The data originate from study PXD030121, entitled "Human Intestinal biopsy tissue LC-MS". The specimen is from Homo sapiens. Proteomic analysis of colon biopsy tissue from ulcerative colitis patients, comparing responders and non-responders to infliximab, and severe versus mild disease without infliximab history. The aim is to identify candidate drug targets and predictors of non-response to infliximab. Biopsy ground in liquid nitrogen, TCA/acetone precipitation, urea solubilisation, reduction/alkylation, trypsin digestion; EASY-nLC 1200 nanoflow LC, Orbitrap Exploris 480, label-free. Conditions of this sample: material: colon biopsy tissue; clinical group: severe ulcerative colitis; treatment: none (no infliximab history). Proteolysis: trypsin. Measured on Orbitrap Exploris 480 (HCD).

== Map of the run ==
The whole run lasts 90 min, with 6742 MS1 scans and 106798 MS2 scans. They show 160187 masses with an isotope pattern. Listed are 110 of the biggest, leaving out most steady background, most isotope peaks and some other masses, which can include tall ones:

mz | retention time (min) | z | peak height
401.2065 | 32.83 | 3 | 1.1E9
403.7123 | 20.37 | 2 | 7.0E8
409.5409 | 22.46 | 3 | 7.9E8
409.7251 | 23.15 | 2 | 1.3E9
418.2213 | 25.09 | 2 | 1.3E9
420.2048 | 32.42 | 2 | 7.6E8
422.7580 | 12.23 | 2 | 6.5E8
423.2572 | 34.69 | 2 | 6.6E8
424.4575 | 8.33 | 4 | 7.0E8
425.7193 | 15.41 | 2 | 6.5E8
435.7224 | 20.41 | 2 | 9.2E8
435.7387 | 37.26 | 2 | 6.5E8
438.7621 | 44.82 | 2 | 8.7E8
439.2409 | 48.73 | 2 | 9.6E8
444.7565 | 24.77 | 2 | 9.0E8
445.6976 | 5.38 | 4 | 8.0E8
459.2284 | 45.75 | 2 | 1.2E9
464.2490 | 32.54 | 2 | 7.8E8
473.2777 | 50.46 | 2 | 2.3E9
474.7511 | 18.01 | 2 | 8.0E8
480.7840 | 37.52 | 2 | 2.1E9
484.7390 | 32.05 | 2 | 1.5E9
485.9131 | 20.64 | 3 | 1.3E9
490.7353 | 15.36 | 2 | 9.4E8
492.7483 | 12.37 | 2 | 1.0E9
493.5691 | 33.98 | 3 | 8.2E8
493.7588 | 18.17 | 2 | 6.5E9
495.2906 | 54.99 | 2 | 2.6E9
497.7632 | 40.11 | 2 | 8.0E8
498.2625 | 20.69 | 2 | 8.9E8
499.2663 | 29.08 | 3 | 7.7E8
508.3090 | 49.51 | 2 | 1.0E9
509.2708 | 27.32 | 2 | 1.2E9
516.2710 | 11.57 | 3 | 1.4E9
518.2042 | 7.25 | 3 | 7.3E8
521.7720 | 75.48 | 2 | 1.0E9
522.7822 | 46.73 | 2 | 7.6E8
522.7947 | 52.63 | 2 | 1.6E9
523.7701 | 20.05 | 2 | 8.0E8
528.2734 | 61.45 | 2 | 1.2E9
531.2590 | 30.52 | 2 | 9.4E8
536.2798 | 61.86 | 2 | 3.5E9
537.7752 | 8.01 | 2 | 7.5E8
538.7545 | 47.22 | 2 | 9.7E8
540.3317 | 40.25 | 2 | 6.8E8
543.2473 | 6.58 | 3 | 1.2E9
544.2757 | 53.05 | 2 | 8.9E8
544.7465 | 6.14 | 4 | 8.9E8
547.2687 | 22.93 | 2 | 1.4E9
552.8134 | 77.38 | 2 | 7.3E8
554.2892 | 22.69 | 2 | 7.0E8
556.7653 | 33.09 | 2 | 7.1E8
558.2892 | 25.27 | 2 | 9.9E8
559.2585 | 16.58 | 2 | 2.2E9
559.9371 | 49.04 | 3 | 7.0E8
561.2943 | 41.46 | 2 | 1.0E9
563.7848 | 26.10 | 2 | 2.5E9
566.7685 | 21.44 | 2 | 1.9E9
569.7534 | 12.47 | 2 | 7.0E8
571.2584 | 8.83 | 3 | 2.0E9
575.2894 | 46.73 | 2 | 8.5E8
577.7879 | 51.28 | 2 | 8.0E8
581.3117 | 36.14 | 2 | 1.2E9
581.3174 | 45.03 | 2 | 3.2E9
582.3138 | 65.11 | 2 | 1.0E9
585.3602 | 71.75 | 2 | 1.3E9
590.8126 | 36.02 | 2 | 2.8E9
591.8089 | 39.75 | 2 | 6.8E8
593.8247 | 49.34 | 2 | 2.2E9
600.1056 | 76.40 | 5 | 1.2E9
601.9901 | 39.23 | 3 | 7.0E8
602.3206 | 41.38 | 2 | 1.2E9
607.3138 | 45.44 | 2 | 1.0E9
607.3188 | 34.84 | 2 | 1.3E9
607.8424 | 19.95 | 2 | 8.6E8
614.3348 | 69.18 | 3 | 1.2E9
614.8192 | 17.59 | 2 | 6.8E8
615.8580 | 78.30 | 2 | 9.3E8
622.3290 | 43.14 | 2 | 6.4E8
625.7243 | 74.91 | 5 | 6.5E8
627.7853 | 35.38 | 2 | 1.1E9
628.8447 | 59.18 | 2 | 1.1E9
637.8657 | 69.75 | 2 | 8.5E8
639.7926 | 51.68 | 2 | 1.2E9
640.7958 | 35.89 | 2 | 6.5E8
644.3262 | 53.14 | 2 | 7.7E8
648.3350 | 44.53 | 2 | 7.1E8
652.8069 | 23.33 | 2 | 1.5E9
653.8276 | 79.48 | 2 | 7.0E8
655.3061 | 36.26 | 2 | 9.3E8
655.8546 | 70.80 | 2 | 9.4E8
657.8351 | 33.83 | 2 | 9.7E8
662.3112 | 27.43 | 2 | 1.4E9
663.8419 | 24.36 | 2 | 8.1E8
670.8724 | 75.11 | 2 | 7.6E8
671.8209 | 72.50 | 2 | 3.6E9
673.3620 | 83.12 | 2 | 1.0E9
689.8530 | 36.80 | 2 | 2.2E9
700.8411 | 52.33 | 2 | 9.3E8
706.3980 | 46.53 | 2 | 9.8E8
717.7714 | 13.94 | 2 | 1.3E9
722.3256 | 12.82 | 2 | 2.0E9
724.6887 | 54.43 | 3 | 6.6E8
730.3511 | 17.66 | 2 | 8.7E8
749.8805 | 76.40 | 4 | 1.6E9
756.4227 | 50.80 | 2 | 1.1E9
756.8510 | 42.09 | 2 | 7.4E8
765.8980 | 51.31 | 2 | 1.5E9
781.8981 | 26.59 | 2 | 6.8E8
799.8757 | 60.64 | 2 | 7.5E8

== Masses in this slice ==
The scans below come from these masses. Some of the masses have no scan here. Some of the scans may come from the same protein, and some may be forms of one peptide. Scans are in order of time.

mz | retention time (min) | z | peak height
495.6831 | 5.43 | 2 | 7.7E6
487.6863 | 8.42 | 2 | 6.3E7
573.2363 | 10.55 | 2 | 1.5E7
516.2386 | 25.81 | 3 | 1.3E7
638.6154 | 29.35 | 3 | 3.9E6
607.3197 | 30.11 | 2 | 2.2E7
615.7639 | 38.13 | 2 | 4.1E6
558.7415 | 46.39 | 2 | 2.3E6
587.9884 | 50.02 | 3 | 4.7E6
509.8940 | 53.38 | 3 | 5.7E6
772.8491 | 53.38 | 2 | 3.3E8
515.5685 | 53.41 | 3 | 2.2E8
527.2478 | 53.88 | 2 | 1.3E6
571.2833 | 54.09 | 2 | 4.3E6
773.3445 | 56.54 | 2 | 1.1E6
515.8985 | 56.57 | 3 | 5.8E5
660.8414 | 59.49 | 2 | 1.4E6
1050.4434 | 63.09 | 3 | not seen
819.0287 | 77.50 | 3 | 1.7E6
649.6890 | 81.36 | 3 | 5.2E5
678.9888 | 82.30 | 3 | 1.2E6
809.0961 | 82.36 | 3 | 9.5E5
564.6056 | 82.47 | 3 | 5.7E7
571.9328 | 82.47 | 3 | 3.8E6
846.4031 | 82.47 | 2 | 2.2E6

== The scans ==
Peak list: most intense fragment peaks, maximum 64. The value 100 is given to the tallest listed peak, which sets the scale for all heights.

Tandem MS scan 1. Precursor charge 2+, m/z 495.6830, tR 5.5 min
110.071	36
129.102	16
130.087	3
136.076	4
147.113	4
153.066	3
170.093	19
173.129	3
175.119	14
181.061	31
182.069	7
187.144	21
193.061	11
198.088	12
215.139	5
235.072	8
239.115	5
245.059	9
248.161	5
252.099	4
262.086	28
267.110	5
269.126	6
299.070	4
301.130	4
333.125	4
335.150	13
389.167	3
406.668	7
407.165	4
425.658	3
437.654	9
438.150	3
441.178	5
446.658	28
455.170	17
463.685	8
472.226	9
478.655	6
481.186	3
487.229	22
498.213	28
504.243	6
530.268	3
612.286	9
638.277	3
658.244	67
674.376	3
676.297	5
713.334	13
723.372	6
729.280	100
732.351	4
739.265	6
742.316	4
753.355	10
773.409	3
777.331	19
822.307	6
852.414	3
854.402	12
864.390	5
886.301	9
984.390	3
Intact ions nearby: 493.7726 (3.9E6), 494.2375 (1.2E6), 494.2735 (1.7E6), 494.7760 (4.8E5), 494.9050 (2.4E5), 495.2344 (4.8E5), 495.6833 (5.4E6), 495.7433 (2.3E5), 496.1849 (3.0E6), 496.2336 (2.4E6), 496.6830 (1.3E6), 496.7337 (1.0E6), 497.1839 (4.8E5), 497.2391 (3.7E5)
Peak assignments: 175.119 [y1] | 335.150 [y2] | 498.213 [y3] | 658.244 [y4] | 729.280 [y5] | 262.086 [b2] | 333.125 [b3] | 481.186 [y3-17] | 198.088 [b2-64] | 245.059 [b2-17] | 269.126 [b3-64] | 463.685 [precursor-64^2+] | 136.076 [immonium Y]
Proposed sequence: NM(+15.99)AC(+57.02)YC(+57.02)R
Match probability: 99%
Other contenders: none in contention

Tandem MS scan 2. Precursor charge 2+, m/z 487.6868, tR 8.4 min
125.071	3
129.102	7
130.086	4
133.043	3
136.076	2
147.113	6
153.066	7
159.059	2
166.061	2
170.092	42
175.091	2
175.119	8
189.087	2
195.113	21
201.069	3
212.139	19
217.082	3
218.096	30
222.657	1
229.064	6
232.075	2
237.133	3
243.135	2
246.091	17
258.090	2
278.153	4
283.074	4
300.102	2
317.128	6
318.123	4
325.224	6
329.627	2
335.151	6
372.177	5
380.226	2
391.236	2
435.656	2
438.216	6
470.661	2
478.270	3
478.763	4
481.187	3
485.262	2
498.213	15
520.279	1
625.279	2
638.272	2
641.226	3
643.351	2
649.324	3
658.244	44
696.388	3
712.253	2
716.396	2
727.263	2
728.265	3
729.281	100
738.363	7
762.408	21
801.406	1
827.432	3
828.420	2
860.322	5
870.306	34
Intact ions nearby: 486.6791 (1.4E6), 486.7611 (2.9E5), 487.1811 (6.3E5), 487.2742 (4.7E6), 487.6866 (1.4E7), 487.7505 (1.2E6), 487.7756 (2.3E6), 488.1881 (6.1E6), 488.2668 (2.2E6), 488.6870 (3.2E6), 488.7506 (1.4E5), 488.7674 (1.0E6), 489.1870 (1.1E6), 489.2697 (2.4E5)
Relative to scan 1, this peptide measures about 15.99 Da lighter. The peaks in common include scan 1's y1, y2, y3, y4 and y5. Shifted by that mass: that scan's b2 to 246.091, b3 to 317.128.
Peak assignments: 175.119 [y1] | 335.151 [y2] | 498.213 [y3] | 658.244 [y4] | 329.627 [y4^2+] | 729.281 [y5] | 860.322 [y6] | 246.091 [b2] | 317.128 [b3] | 318.123 [y2-17] | 481.187 [y3-17] | 712.253 [y5-17] | 229.064 [b2-17] | 300.102 [b3-17] | 218.096 [a2] | 232.075 [internal-AC(+57.02)] | 133.043 [immonium C(cam)] | 136.076 [immonium Y]
Proposed sequence: NMAC(+57.02)YC(+57.02)R
Match probability: 99%
Other contenders: none in contention

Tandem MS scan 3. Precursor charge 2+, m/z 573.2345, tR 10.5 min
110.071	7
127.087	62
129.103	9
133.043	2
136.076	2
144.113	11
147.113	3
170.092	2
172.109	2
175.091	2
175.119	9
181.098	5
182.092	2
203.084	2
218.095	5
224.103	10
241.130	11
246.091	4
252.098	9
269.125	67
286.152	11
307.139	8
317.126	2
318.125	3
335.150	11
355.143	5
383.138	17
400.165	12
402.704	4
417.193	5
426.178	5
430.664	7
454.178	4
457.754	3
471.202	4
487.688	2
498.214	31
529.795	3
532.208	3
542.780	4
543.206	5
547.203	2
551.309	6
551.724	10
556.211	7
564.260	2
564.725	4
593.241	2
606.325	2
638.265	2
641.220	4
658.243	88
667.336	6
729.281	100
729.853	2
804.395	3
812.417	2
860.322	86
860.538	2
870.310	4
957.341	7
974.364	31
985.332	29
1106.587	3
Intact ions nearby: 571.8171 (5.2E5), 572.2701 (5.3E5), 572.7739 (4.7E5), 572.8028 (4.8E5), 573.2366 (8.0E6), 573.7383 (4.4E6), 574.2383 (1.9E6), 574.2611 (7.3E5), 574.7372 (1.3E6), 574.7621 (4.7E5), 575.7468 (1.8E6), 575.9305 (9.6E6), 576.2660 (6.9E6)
Compared with scan 2, the neutral mass is about 171.10 Da heavier. Shared peaks include scan 2's y1, y2, y3, y4, y5 and y6. Shifted by that mass: scan 2's b2 to 417.193 (b3 here).
Peak assignments: 175.119 [y1] | 335.150 [y2] | 498.214 [y3] | 658.243 [y4] | 729.281 [y5] | 860.322 [y6] | 430.664 [y6^2+] | 974.364 [y7] | 487.688 [y7^2+] | 286.152 [b2] | 417.193 [b3] | 318.125 [y2-17] | 641.220 [y4-17] | 957.341 [y7-17] | 269.125 [b2-17] | 400.165 [b3-17] | 471.202 [b4-17] | 144.113 [a1] | 564.725 [precursor-17^2+] | 175.091 [internal-MA-28] | 203.084 [internal-MA] | 218.095 [internal-NM-28] | 246.091 [internal-NM] | 317.126 [internal-NMA] | 133.043 [immonium C(cam)] | 136.076 [immonium Y]
Proposed sequence: K(+43.01)NMAC(+57.02)YC(+57.02)R
Match probability: 80%
Other contenders: (+43.01)-KNMAC(+57.02)YC(+57.02)R (confidence 5%)

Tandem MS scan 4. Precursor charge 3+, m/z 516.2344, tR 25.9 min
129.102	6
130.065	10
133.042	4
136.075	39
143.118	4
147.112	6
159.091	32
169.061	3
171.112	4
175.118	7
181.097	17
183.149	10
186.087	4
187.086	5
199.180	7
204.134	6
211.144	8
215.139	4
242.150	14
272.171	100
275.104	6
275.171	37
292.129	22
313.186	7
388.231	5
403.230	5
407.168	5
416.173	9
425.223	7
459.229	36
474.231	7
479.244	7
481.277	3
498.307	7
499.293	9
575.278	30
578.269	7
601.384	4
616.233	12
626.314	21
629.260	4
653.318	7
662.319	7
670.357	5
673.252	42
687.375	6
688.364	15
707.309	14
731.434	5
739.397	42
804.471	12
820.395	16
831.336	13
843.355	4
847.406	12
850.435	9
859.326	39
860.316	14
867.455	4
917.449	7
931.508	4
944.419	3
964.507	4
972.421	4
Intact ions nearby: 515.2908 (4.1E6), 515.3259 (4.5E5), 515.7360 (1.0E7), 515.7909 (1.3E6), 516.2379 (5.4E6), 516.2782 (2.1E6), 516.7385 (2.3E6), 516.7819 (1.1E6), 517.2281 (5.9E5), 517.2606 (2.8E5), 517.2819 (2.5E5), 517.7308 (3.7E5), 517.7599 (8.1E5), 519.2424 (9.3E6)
Peak assignments: 175.118 [y1] | 272.171 [y2] | 474.231 [y4] | 575.278 [y5] | 688.364 [y6] | 616.233 [b5] | 673.252 [b6] | 859.326 [b7] | 972.421 [b8] | 670.357 [y6-18] | 629.260 [b11-18^2+] | 831.336 [a7] | 944.419 [a8] | 159.091 [immonium W]
Proposed sequence: DRDNDGWLTSDPR
Match probability: 99%
Other contenders: none in contention

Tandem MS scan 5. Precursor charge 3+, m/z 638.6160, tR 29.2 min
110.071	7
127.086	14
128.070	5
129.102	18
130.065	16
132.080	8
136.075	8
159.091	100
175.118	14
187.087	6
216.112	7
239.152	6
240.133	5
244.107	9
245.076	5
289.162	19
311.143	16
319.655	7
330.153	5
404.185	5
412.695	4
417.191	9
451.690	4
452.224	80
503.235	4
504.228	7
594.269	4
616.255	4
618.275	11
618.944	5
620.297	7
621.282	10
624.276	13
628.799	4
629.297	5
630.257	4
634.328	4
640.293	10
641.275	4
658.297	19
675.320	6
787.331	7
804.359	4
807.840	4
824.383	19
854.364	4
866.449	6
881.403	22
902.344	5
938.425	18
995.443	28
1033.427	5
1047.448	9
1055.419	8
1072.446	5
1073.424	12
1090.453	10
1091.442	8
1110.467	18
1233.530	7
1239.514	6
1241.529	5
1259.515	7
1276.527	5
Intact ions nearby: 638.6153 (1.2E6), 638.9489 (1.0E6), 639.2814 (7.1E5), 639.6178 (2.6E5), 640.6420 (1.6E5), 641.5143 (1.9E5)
Peak assignments: 175.118 [y1] | 289.162 [y2] | 452.224 [y3] | 319.655 [y4^2+] | 824.383 [y5] | 412.695 [y5^2+] | 881.403 [y6] | 938.425 [y7] | 995.443 [y8] | 1110.467 [y9] | 1239.514 [y10] | 417.191 [b3] | 504.228 [b4] | 675.320 [b5] | 804.359 [b6] | 1033.427 [b9] | 1090.453 [b10] | 1276.527 [b11] | 621.282 [y4-17] | 311.143 [y4-17^2+] | 404.185 [y5-17^2+] | 239.152 [b2-18] | 240.133 [b2-17] | 658.297 [b5-17] | 787.331 [b6-17] | 451.690 [b7-17^2+] | 1072.446 [b10-18] | 1073.424 [b10-17] | 1259.515 [b11-17] | 630.257 [b11-17^2+] | 216.112 [internal-GW-28] | 244.107 [internal-GW] | 245.076 [internal-ED] | 136.075 [immonium Y] | 159.091 [immonium W]
Proposed sequence: KQC(+57.02)SK(+43.01)EDGGGWWYNR
Match probability: 90%
Other contenders: none in contention

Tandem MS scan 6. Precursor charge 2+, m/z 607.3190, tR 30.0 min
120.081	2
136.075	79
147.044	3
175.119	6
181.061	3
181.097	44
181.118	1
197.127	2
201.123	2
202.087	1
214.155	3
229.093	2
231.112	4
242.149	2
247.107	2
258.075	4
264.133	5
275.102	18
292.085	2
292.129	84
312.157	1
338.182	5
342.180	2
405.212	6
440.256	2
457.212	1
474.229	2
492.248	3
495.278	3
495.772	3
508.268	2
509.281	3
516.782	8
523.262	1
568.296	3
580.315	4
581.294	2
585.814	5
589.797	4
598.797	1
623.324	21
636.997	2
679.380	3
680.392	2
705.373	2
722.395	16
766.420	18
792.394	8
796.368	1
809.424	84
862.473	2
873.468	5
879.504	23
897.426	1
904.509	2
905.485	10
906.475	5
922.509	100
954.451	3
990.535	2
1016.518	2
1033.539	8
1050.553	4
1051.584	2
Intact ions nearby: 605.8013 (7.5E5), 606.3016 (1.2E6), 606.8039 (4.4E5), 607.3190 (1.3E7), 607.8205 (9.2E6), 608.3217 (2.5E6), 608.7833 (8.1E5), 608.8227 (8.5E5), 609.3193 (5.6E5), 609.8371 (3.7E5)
Peak assignments: 175.119 [y1] | 338.182 [y2] | 509.281 [y3] | 623.324 [y4] | 722.395 [y5] | 809.424 [y6] | 922.509 [y7] | 292.129 [b2] | 405.212 [b3] | 492.248 [b4] | 705.373 [y5-17] | 792.394 [y6-17] | 905.485 [y7-17] | 1033.539 [y8-17] | 516.782 [y8-18^2+] | 275.102 [b2-17] | 474.229 [b4-18] | 264.133 [a2] | 201.123 [internal-IS] | 214.155 [internal-QI-28] | 242.149 [internal-QI] | 136.075 [immonium Y]
Proposed sequence: YQISVNK(+43.01)YR
Match probability: 90%
Other contenders: none in contention

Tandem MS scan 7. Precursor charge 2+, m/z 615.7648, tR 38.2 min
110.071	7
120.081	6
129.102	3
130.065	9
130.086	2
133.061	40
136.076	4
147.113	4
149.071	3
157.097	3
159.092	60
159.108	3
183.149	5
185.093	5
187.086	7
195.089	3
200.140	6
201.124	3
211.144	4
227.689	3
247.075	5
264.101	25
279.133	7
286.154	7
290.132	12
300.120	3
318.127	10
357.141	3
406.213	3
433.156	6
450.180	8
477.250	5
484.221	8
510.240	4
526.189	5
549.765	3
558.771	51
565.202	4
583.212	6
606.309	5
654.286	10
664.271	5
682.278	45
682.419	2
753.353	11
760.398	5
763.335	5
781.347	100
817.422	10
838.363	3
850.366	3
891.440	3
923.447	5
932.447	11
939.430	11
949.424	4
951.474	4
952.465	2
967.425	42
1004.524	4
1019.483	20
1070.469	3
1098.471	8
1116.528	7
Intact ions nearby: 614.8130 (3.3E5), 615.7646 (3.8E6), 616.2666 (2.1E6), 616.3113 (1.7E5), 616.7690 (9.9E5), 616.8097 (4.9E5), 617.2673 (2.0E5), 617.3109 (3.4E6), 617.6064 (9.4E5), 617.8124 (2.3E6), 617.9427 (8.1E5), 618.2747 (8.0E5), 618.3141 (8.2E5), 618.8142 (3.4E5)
Peak assignments: 133.061 [y1] | 264.101 [y2] | 450.180 [y3] | 195.089 [b2] | 526.189 [b5] | 583.212 [b6] | 682.278 [b7] | 781.347 [b8] | 967.425 [b9] | 484.221 [b9^2+] | 1098.471 [b10] | 247.075 [y2-17] | 433.156 [y3-17] | 565.202 [b6-18] | 664.271 [b7-18] | 763.335 [b8-18] | 949.424 [b9-18] | 654.286 [a7] | 753.353 [a8] | 939.430 [a9] | 1070.469 [a10] | 129.102 [internal-GV-28] | 157.097 [internal-GV] | 286.154 [internal-VW] | 290.132 [internal-WM-28] | 318.127 [internal-WM] | 110.071 [immonium H] | 159.092 [immonium W]
Proposed sequence: HGTDDGVVWMN
Match probability: 99%
Other contenders: none in contention

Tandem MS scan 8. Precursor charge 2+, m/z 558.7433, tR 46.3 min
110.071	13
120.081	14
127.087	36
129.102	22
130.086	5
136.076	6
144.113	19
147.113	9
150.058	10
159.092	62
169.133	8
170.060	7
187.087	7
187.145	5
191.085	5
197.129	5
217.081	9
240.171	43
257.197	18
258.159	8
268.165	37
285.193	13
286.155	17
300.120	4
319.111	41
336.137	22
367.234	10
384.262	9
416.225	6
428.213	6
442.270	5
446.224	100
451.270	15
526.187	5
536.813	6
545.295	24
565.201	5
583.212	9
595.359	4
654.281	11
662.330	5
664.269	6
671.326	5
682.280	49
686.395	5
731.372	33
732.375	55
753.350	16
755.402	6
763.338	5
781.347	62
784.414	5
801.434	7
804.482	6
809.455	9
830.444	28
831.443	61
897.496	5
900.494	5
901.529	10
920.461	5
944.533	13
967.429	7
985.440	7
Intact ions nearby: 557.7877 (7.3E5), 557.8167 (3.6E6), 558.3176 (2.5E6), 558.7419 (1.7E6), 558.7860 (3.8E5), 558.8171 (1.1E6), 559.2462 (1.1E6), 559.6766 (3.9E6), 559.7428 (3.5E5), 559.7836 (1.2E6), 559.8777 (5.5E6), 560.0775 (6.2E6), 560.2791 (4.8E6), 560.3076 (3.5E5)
Compared with scan 7, this peptide measures about 114.04 Da lighter. Recurring here: scan 7's b5, b6, b7, b8 and b9. Shifted by that mass: scan 7's y2 to 150.058 (y1 here), y3 to 336.137 (y2 here).
Peak assignments: 150.058 [y1] | 336.137 [y2] | 526.187 [b5] | 583.212 [b6] | 682.280 [b7] | 781.347 [b8] | 967.429 [b9] | 565.201 [b6-18] | 664.269 [b7-18] | 763.338 [b8-18] | 654.281 [a7] | 753.350 [a8] | 110.071 [immonium H] | 159.092 [immonium W]
Proposed sequence: HGTDDGVVWM
Match probability: 99%
Other contenders: none in contention

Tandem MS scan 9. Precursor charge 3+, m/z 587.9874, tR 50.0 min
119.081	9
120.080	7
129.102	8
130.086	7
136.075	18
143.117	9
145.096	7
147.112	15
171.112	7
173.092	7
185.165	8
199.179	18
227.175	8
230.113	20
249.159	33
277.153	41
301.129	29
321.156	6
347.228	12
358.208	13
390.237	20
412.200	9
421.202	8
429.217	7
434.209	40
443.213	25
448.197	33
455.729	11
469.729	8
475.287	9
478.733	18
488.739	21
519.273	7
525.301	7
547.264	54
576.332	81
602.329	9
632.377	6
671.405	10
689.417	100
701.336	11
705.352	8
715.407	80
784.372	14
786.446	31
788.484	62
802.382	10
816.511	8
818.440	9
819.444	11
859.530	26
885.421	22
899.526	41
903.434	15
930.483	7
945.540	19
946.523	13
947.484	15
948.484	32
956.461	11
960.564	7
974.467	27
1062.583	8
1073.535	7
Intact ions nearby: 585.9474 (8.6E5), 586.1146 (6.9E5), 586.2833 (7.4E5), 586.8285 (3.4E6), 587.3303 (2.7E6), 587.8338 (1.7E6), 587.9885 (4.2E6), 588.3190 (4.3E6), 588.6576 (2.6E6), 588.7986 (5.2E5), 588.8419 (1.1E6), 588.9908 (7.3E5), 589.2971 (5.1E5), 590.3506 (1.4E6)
Peak assignments: 147.112 [y1] | 347.228 [y3] | 475.287 [y4] | 576.332 [y5] | 689.417 [y6] | 788.484 [y7] | 859.530 [y8] | 960.564 [y9] | 301.129 [b2] | 448.197 [b3] | 547.264 [b4] | 701.336 [b6] | 802.382 [b7] | 903.434 [b8] | 974.467 [b9] | 1073.535 [b10] | 129.102 [y1-18] | 130.086 [y1-17] | 671.405 [y6-18] | 784.372 [b7-18] | 885.421 [b8-18] | 443.213 [b8-18^2+] | 956.461 [b9-18] | 478.733 [b9-18^2+] | 519.273 [a4] | 143.117 [internal-AV-28] | 145.096 [internal-TA-28] | 171.112 [internal-AV] | 173.092 [internal-TA] | 230.113 [internal-TQ] | 120.080 [immonium F] | 136.075 [immonium Y]
Proposed sequence: YHFVPGTTAVLTQTVK
Match probability: 99%
Other contenders: none in contention

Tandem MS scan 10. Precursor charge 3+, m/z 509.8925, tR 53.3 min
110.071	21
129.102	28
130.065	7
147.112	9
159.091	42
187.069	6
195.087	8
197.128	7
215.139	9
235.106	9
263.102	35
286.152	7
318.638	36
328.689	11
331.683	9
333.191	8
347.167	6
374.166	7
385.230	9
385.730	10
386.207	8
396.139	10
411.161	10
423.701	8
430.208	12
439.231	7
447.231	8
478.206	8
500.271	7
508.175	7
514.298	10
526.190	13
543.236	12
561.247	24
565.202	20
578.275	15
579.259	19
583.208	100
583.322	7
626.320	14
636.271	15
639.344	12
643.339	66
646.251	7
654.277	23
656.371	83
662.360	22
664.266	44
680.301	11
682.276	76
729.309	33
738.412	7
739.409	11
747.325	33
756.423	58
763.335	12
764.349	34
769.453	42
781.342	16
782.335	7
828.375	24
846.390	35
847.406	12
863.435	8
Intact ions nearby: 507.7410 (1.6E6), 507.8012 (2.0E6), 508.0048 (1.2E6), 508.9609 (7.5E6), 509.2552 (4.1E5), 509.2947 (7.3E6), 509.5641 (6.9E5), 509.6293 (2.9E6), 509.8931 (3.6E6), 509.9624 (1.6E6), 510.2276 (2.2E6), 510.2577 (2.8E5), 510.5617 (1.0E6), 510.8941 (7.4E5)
Peak assignments: no ion series assigned
Proposed sequence: no peptide assigned

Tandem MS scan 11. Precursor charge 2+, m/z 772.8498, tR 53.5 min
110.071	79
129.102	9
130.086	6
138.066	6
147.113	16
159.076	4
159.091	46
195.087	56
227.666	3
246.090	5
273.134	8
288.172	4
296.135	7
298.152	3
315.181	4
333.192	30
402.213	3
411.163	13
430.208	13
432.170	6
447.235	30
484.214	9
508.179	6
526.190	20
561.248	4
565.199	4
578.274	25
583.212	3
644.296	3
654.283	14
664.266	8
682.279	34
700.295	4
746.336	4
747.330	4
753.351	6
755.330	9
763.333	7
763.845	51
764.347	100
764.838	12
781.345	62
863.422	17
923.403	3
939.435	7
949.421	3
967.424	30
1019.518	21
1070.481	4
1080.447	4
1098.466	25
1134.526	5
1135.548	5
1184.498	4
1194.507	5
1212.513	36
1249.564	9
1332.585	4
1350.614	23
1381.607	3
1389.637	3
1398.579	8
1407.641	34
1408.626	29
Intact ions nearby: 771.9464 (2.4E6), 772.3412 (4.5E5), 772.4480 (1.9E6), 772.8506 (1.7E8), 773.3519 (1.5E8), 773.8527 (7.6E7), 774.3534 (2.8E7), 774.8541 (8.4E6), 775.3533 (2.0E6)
Relative to scan 7, this peptide measures about 314.17 Da heavier. The peaks in common include that scan's b2, b5, b6, b7, b8, b9, b9^2+ and b10. Moved by the same mass: scan 7's y1 to 447.235 (y3 here), y2 to 578.274 (y4 here), y3 to 764.347 (y5 here).
Peak assignments: 147.113 [y1] | 333.192 [y2] | 447.235 [y3] | 578.274 [y4] | 764.347 [y5] | 863.422 [y6] | 1019.518 [y8] | 1134.526 [y9] | 1249.564 [y10] | 1350.614 [y11] | 1407.641 [y12] | 195.087 [b2] | 296.135 [b3] | 411.163 [b4] | 526.190 [b5] | 583.212 [b6] | 682.279 [b7] | 781.345 [b8] | 967.424 [b9] | 484.214 [b9^2+] | 1098.466 [b10] | 1212.513 [b11] | 1398.579 [b12] | 129.102 [y1-18] | 130.086 [y1-17] | 315.181 [y2-18] | 430.208 [y3-17] | 561.248 [y4-17] | 747.330 [y5-17] | 1332.585 [y11-18] | 1389.637 [y12-18] | 508.179 [b5-18] | 565.199 [b6-18] | 664.266 [b7-18] | 763.333 [b8-18] | 949.421 [b9-18] | 1080.447 [b10-18] | 1194.507 [b11-18] | 654.283 [a7] | 753.351 [a8] | 939.435 [a9] | 763.845 [precursor-18^2+] | 159.076 [internal-GT] | 246.090 [internal-MN] | 432.170 [internal-WMN] | 110.071 [immonium H] | 159.091 [immonium W]
Proposed sequence: HGTDDGVVWMNWK
Match probability: 99%
Other contenders: none in contention

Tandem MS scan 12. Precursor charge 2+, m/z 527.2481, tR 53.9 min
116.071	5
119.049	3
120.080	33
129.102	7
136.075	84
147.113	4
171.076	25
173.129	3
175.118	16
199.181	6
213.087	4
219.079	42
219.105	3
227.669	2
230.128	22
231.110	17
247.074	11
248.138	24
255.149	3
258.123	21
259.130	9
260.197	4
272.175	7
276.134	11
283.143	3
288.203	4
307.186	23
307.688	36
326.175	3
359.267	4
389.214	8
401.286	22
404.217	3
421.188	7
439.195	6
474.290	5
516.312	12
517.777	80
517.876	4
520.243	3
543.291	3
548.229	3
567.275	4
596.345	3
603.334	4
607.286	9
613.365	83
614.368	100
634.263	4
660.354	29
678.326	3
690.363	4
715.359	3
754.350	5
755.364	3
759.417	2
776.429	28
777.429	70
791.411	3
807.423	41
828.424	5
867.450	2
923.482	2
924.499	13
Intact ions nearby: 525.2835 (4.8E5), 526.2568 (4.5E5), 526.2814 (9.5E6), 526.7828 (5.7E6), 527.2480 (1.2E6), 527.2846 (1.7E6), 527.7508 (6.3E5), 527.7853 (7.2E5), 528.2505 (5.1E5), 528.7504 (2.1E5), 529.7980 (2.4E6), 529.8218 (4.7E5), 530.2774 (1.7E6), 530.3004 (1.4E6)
Peak assignments: 147.113 [y1] | 260.197 [y2] | 359.267 [y3] | 474.290 [y4] | 603.334 [y5] | 660.354 [y6] | 807.423 [y7] | 404.217 [y7^2+] | 247.074 [b2] | 129.102 [y1-18] | 219.079 [a2] | 120.080 [immonium F]
Proposed sequence: DMFGEDVLK
Match probability: 99%
Other contenders: none in contention
Likely co-fragmented peptide: QFYPDLIR [z=2] - 175.118 [y1] | 276.134 [b2] | 288.203 [y2] | 401.286 [y3] | 439.195 [b3] | 516.312 [y4] | 613.365 [y5] | 776.429 [y6]

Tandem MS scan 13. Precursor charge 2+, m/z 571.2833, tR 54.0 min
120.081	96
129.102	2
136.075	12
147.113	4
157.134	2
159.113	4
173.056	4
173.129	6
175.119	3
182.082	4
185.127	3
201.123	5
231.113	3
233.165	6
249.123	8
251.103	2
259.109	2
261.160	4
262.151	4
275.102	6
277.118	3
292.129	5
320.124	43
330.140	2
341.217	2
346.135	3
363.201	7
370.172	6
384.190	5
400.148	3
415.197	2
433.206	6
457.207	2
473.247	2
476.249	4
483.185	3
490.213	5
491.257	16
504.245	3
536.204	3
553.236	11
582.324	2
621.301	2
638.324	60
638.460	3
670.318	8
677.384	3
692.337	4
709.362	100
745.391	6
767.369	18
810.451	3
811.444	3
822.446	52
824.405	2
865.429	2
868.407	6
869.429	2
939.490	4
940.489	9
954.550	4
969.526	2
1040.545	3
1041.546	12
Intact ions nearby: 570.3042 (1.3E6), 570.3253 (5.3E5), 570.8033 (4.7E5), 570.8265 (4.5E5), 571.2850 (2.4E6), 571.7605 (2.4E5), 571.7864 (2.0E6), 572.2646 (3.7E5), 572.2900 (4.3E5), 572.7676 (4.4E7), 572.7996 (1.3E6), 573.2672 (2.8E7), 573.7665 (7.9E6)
Peak assignments: 175.119 [y1] | 262.151 [y2] | 363.201 [y3] | 491.257 [y4] | 638.324 [y5] | 709.362 [y6] | 822.446 [y7] | 173.056 [b2] | 320.124 [b3] | 433.206 [b4] | 504.245 [b5] | 473.247 [y4-18] | 621.301 [y5-17] | 692.337 [y6-17] | 415.197 [b4-18] | 292.129 [a3] | 476.249 [a5] | 157.134 [internal-LA-28] | 185.127 [internal-LA] | 233.165 [internal-FL-28] | 261.160 [internal-FL] | 120.081 [immonium F]
Proposed sequence: DGFLAFQTSR
Match probability: 99%
Other contenders: none in contention

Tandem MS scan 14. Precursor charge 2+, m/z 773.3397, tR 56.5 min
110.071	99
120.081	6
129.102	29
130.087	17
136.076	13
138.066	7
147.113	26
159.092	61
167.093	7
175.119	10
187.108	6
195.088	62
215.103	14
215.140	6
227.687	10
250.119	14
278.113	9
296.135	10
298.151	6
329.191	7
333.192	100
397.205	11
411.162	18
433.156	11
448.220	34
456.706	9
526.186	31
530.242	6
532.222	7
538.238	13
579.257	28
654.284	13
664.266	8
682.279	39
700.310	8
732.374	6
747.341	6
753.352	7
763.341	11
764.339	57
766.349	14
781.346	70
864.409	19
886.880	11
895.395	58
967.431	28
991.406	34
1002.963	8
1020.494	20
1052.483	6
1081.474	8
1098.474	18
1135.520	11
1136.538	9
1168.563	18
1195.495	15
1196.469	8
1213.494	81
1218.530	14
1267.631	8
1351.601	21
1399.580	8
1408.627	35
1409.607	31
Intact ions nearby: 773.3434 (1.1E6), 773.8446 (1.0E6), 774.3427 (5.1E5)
Relative to scan 11, this peptide measures about 0.98 Da heavier. Recurring here: scan 11's b4, b5, b7, b8, b9, b10, y1 and y2. Shifted by that mass: that scan's b11 to 1213.494, b12 to 1399.580, y3 to 448.220, y4 to 579.257, y6 to 864.409.
Peak assignments: 147.113 [y1] | 333.192 [y2] | 448.220 [y3] | 579.257 [y4] | 864.409 [y6] | 1020.494 [y8] | 1135.520 [y9] | 1351.601 [y11] | 1408.627 [y12] | 195.088 [b2] | 296.135 [b3] | 411.162 [b4] | 526.186 [b5] | 682.279 [b7] | 781.346 [b8] | 967.431 [b9] | 1098.474 [b10] | 1213.494 [b11] | 1399.580 [b12] | 129.102 [y1-18] | 130.087 [y1-17] | 664.266 [b7-18] | 763.341 [b8-18] | 1195.495 [b11-18] | 1196.469 [b11-17] | 167.093 [a2] | 654.284 [a7] | 753.352 [a8] | 764.339 [precursor-18^2+] | 433.156 [internal-WMN(+0.98)] | 532.222 [internal-VWMN(+0.98)] | 110.071 [immonium H] | 159.092 [immonium W]
Proposed sequence: HGTDDGVVWMN(+0.98)WK
Match probability: 99%
Other contenders: none in contention

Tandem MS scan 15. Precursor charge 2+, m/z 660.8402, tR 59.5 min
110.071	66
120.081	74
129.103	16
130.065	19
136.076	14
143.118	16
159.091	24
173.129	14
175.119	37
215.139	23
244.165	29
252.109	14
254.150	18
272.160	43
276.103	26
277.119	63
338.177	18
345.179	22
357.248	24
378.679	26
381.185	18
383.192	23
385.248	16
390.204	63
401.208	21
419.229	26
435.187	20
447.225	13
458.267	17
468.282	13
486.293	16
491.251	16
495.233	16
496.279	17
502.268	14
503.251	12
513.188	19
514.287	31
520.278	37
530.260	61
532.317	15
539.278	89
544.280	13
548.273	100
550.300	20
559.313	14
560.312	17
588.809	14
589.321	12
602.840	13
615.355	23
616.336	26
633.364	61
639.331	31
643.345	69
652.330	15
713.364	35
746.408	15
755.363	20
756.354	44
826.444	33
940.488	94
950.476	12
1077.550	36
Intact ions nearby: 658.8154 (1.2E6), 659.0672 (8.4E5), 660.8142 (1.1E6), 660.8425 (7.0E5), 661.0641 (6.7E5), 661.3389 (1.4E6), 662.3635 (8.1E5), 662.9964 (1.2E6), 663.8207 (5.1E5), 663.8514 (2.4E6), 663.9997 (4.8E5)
Peak assignments: 175.119 [y1] | 550.300 [y4] | 713.364 [y5] | 826.444 [y6] | 940.488 [y7] | 1077.550 [y8] | 539.278 [y8^2+] | 588.809 [y9^2+] | 381.185 [b3] | 495.233 [b4] | 652.330 [precursor-17^2+] | 110.071 [immonium H] | 120.081 [immonium F] | 136.076 [immonium Y]
Proposed sequence: (+43.01)-TVHNLYLFDR
Match probability: 85%
Other contenders: none in contention

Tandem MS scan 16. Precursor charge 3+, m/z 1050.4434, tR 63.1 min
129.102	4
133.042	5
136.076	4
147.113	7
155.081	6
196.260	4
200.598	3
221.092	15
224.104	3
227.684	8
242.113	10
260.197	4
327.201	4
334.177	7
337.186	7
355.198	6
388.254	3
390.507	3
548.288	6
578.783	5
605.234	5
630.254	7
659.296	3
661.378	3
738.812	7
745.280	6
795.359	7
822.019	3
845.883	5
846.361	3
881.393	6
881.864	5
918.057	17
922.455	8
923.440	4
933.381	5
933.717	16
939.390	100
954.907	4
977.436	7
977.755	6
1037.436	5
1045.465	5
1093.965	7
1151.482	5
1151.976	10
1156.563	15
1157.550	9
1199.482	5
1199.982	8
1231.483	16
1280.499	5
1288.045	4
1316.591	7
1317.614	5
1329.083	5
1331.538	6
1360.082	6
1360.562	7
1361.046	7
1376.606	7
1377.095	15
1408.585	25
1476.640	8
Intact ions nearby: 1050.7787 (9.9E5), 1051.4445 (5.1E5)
Peak assignments: 147.113 [y1] | 260.197 [y2] | 388.254 [y3] | 548.288 [y4] | 661.378 [y5] | 922.455 [y7] | 1156.563 [y9] | 578.783 [y9^2+] | 1316.591 [y10] | 1476.640 [y11] | 738.812 [y11^2+] | 795.359 [y12^2+] | 845.883 [y13^2+] | 881.393 [y14^2+] | 954.907 [y15^2+] | 1093.965 [y17^2+] | 1151.482 [y18^2+] | 1231.483 [y19^2+] | 1288.045 [y20^2+] | 1331.538 [y21^2+] | 1360.082 [y22^2+] | 1408.585 [y23^2+] | 939.390 [y23^3+] | 221.092 [b2] | 334.177 [b3] | 129.102 [y1-18] | 224.104 [internal-PGS-18] | 242.113 [internal-PGS] | 355.198 [internal-IPGS] | 630.254 [internal-PGSIC(+57.02)D] | 133.042 [immonium C(cam)] | 136.076 [immonium Y] | 1151.976 [y18^2+ iso1]
Proposed sequence: YGIPGSIC(+57.02)DDYM(+15.99)ATLC(+57.02)C(+57.02)PHC(+57.02)TLC(+57.02)QIK
Match probability: 99%
Other contenders: none in contention

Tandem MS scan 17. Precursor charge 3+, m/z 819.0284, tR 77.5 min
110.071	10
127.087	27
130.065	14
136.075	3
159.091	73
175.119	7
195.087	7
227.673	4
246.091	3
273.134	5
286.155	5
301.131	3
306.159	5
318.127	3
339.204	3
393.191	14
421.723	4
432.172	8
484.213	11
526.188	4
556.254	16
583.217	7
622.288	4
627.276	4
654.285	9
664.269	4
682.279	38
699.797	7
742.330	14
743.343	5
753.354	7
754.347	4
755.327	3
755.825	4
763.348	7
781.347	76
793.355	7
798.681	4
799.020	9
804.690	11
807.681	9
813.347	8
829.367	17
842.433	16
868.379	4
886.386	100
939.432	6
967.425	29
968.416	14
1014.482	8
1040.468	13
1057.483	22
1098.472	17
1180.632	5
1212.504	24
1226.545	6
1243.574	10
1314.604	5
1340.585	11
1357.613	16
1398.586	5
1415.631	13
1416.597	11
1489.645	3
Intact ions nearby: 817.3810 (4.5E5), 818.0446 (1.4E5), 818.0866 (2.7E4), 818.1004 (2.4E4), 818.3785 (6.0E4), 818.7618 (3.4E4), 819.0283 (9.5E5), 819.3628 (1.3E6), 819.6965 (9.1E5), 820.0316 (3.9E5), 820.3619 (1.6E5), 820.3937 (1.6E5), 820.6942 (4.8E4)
Against scan 11, the neutral mass is about 910.38 Da heavier. The peaks in common include scan 11's b6, b7, b8, b9, b9^2+, b10, b11 and b12. Moved by the same mass: that scan's y1 to 1057.483 (y8 here), y2 to 1243.574 (y9 here), y3 to 1357.613 (y10 here).
Peak assignments: 175.119 [y1] | 306.159 [y2] | 393.191 [y3] | 556.254 [y4] | 742.330 [y5] | 829.367 [y6] | 886.386 [y7] | 1057.483 [y8] | 1243.574 [y9] | 622.288 [y9^2+] | 1357.613 [y10] | 195.087 [b2] | 526.188 [b5] | 583.217 [b6] | 682.279 [b7] | 781.347 [b8] | 967.425 [b9] | 484.213 [b9^2+] | 1098.472 [b10] | 1212.504 [b11] | 1398.586 [b12] | 699.797 [b12^2+] | 868.379 [y7-18] | 1040.468 [y8-17] | 1226.545 [y9-17] | 1340.585 [y10-17] | 664.269 [b7-18] | 654.285 [a7] | 753.354 [a8] | 939.432 [a9] | 813.347 [precursor-17^3+] | 246.091 [internal-MN] | 273.134 [internal-NW-28] | 286.155 [internal-VW] | 301.131 [internal-NW] | 318.127 [internal-WM] | 432.172 [internal-WMN] | 110.071 [immonium H] | 136.075 [immonium Y] | 159.091 [immonium W]
Proposed sequence: HGTDDGVVWMNWK(+43.01)GSWYSMR
Match probability: 90%
Other contenders: none in contention

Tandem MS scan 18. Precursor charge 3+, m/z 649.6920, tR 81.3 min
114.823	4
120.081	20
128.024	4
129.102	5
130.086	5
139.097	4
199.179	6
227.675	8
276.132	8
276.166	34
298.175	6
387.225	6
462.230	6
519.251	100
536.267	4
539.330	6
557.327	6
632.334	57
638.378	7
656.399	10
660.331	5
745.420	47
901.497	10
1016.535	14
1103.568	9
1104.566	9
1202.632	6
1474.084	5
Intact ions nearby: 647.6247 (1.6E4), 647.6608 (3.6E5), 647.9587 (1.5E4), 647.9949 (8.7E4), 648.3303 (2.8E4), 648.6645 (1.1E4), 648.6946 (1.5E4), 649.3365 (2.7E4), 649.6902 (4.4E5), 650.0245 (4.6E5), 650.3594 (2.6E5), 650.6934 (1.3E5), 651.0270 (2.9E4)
Peak assignments: 276.166 [y2] | 462.230 [y4] | 519.251 [y5] | 632.334 [y6] | 745.420 [y7] | 901.497 [y9] | 1016.535 [y10] | 387.225 [b4] | 557.327 [b6] | 656.399 [b7] | 1103.568 [b11] | 1202.632 [b12] | 298.175 [b3-18] | 638.378 [b7-18] | 276.132 [internal-FQ] | 120.081 [immonium F] | 1104.566 [b11 iso1]
Proposed sequence: TTIAGLVFQDGVILGADTR
Match probability: 99%
Other contenders: none in contention

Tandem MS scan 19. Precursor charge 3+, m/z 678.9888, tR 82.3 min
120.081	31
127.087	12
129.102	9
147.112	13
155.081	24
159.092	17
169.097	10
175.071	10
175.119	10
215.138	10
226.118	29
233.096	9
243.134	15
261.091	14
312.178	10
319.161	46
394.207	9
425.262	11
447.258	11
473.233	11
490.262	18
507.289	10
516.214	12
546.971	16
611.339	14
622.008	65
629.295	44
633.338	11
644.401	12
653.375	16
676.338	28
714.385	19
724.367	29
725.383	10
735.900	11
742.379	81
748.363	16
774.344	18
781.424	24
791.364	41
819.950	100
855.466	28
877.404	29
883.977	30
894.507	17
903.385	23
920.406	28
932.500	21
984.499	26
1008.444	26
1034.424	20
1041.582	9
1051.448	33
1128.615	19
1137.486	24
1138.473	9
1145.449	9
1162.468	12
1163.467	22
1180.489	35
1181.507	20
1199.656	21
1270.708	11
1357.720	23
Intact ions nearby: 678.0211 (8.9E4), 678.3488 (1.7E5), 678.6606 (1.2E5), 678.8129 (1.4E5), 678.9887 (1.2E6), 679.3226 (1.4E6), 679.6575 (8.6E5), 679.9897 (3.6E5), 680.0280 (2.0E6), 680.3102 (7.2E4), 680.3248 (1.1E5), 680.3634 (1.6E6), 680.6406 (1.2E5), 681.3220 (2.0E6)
Peak assignments: 147.112 [y1] | 319.161 [y3] | 490.262 [y4] | 676.338 [y5] | 791.364 [y6] | 920.406 [y7] | 1051.448 [y8] | 1180.489 [y9] | 516.214 [b5] | 629.295 [b6] | 742.379 [b7] | 855.466 [b8] | 984.499 [b9] | 129.102 [y1-18] | 473.233 [y4-17] | 774.344 [y6-17] | 903.385 [y7-17] | 1034.424 [y8-17] | 1162.468 [y9-18] | 1163.467 [y9-17] | 724.367 [b7-18] | 714.385 [a7] | 127.087 [internal-GP-28] | 155.081 [internal-GP] | 215.138 [internal-EL-28] | 233.096 [internal-EM-28] | 243.134 [internal-EL] | 261.091 [internal-EM] | 159.092 [immonium W]
Proposed sequence: MGPTELLIEMEDWK(+43.01)GDK
Match probability: 90%
Other contenders: none in contention

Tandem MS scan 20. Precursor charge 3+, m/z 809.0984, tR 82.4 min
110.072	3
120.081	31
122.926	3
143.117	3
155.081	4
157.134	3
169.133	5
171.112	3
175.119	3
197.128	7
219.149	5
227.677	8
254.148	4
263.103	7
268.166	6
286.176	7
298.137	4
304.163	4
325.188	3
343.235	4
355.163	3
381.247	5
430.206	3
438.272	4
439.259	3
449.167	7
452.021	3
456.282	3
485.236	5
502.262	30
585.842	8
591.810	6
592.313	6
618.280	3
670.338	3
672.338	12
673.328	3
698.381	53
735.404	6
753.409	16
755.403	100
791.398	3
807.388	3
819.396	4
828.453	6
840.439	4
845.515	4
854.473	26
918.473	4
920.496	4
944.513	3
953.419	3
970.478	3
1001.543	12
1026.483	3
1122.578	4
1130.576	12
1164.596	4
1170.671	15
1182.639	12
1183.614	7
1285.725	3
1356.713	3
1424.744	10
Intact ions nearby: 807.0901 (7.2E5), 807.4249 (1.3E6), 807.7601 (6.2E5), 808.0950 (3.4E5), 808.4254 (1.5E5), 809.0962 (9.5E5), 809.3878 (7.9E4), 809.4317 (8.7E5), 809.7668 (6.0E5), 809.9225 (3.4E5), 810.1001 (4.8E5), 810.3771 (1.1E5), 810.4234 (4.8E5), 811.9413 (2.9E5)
Peak assignments: 175.119 [y1] | 304.163 [y2] | 502.262 [y4] | 698.381 [y6] | 755.403 [y7] | 854.473 [y8] | 1001.543 [y9] | 1130.576 [y10] | 286.176 [b3] | 456.282 [b5] | 753.409 [b8] | 1424.744 [b14] | 485.236 [y4-17] | 268.166 [b3-18] | 381.247 [b4-18] | 438.272 [b5-18] | 735.404 [b8-18] | 1164.596 [b12-18] | 157.134 [a2] | 143.117 [internal-LG-28] | 155.081 [internal-GP] | 169.133 [internal-PV-28] | 171.112 [internal-LG] | 197.128 [internal-PV] | 254.148 [internal-VGP] | 298.137 [internal-PAE] | 355.163 [internal-GPAE] | 430.206 [internal-PFQG] | 672.338 [internal-PFQGLE] | 120.081 [immonium F]
Proposed sequence: ALTLGPAEPFQGLEFVGPVPTER
Match probability: 99%
Other contenders: none in contention

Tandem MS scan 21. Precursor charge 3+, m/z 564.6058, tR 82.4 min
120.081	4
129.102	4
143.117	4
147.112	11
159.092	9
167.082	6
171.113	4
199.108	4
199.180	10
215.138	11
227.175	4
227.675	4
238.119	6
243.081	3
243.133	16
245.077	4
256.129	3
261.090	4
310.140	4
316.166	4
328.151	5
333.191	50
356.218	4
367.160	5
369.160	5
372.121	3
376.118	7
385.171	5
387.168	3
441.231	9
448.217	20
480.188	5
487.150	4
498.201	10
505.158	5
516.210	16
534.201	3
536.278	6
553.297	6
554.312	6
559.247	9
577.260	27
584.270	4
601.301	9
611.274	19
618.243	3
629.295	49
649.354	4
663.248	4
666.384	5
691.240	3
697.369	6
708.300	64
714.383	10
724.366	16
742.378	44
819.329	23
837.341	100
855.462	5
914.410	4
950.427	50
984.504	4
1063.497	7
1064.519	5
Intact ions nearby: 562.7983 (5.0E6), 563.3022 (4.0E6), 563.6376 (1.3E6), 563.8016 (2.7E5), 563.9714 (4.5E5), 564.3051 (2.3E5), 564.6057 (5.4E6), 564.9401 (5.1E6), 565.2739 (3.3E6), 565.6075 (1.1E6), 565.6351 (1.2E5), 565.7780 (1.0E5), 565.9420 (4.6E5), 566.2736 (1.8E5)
Compared with scan 19, the neutral mass is about 343.15 Da lighter. Recurring here: that scan's b5, b6, b7, b8, b9 and y1. Shifted by that mass: scan 19's y5 to 333.191 (y2 here), y6 to 448.217 (y3 here), y7 to 577.260 (y4 here), y8 to 708.300 (y5 here), y9 to 837.341 (y6 here).
Peak assignments: 147.112 [y1] | 333.191 [y2] | 448.217 [y3] | 577.260 [y4] | 708.300 [y5] | 837.341 [y6] | 950.427 [y7] | 387.168 [b4] | 516.210 [b5] | 629.295 [b6] | 742.378 [b7] | 855.462 [b8] | 984.504 [b9] | 129.102 [y1-18] | 316.166 [y2-17] | 559.247 [y4-18] | 819.329 [y6-18] | 369.160 [b4-18] | 498.201 [b5-18] | 724.366 [b7-18] | 601.301 [a6] | 714.383 [a7] | 171.113 [internal-PT-28] | 199.108 [internal-PT] | 199.180 [internal-LL-28] | 215.138 [internal-EL-28] | 227.175 [internal-LL] | 238.119 [internal-GPT-18] | 243.081 [internal-EM-18] | 243.133 [internal-EL] | 245.077 [internal-ED] | 256.129 [internal-GPT] | 261.090 [internal-EM] | 310.140 [internal-PTE-18] | 328.151 [internal-PTE] | 356.218 [internal-ELL] | 376.118 [internal-MED] | 385.171 [internal-GPTE] | 441.231 [internal-PTEL] | 505.158 [internal-EMED] | 159.092 [immonium W]
Proposed sequence: MGPTELLIEMEDWK
Match probability: 99%
Other contenders: none in contention

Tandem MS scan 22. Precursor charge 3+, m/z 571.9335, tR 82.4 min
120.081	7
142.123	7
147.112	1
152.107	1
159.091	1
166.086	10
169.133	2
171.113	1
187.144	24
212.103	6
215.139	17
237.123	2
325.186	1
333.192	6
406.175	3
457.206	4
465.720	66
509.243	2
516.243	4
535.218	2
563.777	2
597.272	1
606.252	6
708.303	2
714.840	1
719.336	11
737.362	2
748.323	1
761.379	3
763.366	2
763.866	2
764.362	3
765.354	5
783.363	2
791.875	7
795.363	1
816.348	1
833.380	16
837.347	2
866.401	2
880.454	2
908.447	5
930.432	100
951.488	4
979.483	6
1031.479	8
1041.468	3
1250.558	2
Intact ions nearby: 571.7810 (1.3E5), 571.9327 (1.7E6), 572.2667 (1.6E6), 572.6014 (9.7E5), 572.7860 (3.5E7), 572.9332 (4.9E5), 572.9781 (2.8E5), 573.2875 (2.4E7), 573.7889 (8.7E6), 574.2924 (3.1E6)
Peak assignments: no ion series assigned
Proposed sequence: not identified

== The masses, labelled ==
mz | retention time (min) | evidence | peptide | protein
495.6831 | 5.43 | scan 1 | NM(+15.99)AC(+57.02)YC(+57.02)R | DEFA1
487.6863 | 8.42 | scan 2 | NMAC(+57.02)YC(+57.02)R | DEFA1
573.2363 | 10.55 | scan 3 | K(+43.01)NMAC(+57.02)YC(+57.02)R (site uncertain) | DEFA1
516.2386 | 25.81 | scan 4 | DRDNDGWLTSDPR | FGB
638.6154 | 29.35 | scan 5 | KQC(+57.02)SK(+43.01)EDGGGWWYNR | FGB
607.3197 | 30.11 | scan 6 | YQISVNK(+43.01)YR | FGB
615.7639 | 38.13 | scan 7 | HGTDDGVVWMN | FGB
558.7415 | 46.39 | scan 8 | HGTDDGVVWM | FGB
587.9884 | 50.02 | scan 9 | YHFVPGTTAVLTQTVK | PSMB10
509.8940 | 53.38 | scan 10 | not assigned | -
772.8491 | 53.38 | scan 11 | HGTDDGVVWMNWK | FGB
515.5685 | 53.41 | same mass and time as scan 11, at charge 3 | HGTDDGVVWMNWK | FGB
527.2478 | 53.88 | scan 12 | DMFGEDVLK | GIMAP1
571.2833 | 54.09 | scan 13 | DGFLAFQTSR | TRAPPC1
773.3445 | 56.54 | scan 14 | HGTDDGVVWMN(+0.98)WK | FGB
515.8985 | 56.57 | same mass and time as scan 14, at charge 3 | HGTDDGVVWMN(+0.98)WK | FGB
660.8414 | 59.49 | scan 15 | (+43.01)-TVHNLYLFDR | TRAPPC1
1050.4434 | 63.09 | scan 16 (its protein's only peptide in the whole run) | YGIPGSIC(+57.02)DDYM(+15.99)ATLC(+57.02)C(+57.02)PHC(+57.02)TLC(+57.02)QIK | PLAC8 (rests on one peptide)
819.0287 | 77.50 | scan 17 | HGTDDGVVWMNWK(+43.01)GSWYSMR | FGB
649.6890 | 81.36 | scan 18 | TTIAGLVFQDGVILGADTR | PSMB10
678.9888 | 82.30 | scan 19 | MGPTELLIEMEDWK(+43.01)GDK | FGB
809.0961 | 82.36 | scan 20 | ALTLGPAEPFQGLEFVGPVPTER | RAB44
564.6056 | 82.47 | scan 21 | MGPTELLIEMEDWK | FGB
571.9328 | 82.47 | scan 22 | not assigned | -
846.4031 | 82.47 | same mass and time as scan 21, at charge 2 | MGPTELLIEMEDWK | FGB

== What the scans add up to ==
- Scans 1, 2 and 3: 2 peptides of Neutrophil defensin 1 (DEFA1, P59665). These scans cover residues 62-69 of its 94 residues.
- Scans 4, 5, 6, 7, 8, 11, 14, 17, 19 and 21: 9 peptides of Fibrinogen beta chain (FGB, P02675). These scans cover residues 335-351, 368-376, 409-436 and 459-478 of its 491 residues.
- Scans 9 and 18: 2 peptides of Proteasome subunit beta type-10 (PSMB10, P40306). These scans cover residues 40-58 and 241-256 of its 273 residues.
- Scans 13 and 15: 2 peptides of Trafficking protein particle complex subunit 1 (TRAPPC1, Q9Y5R8). These scans cover residues 2-11 and 59-68 of its 145 residues.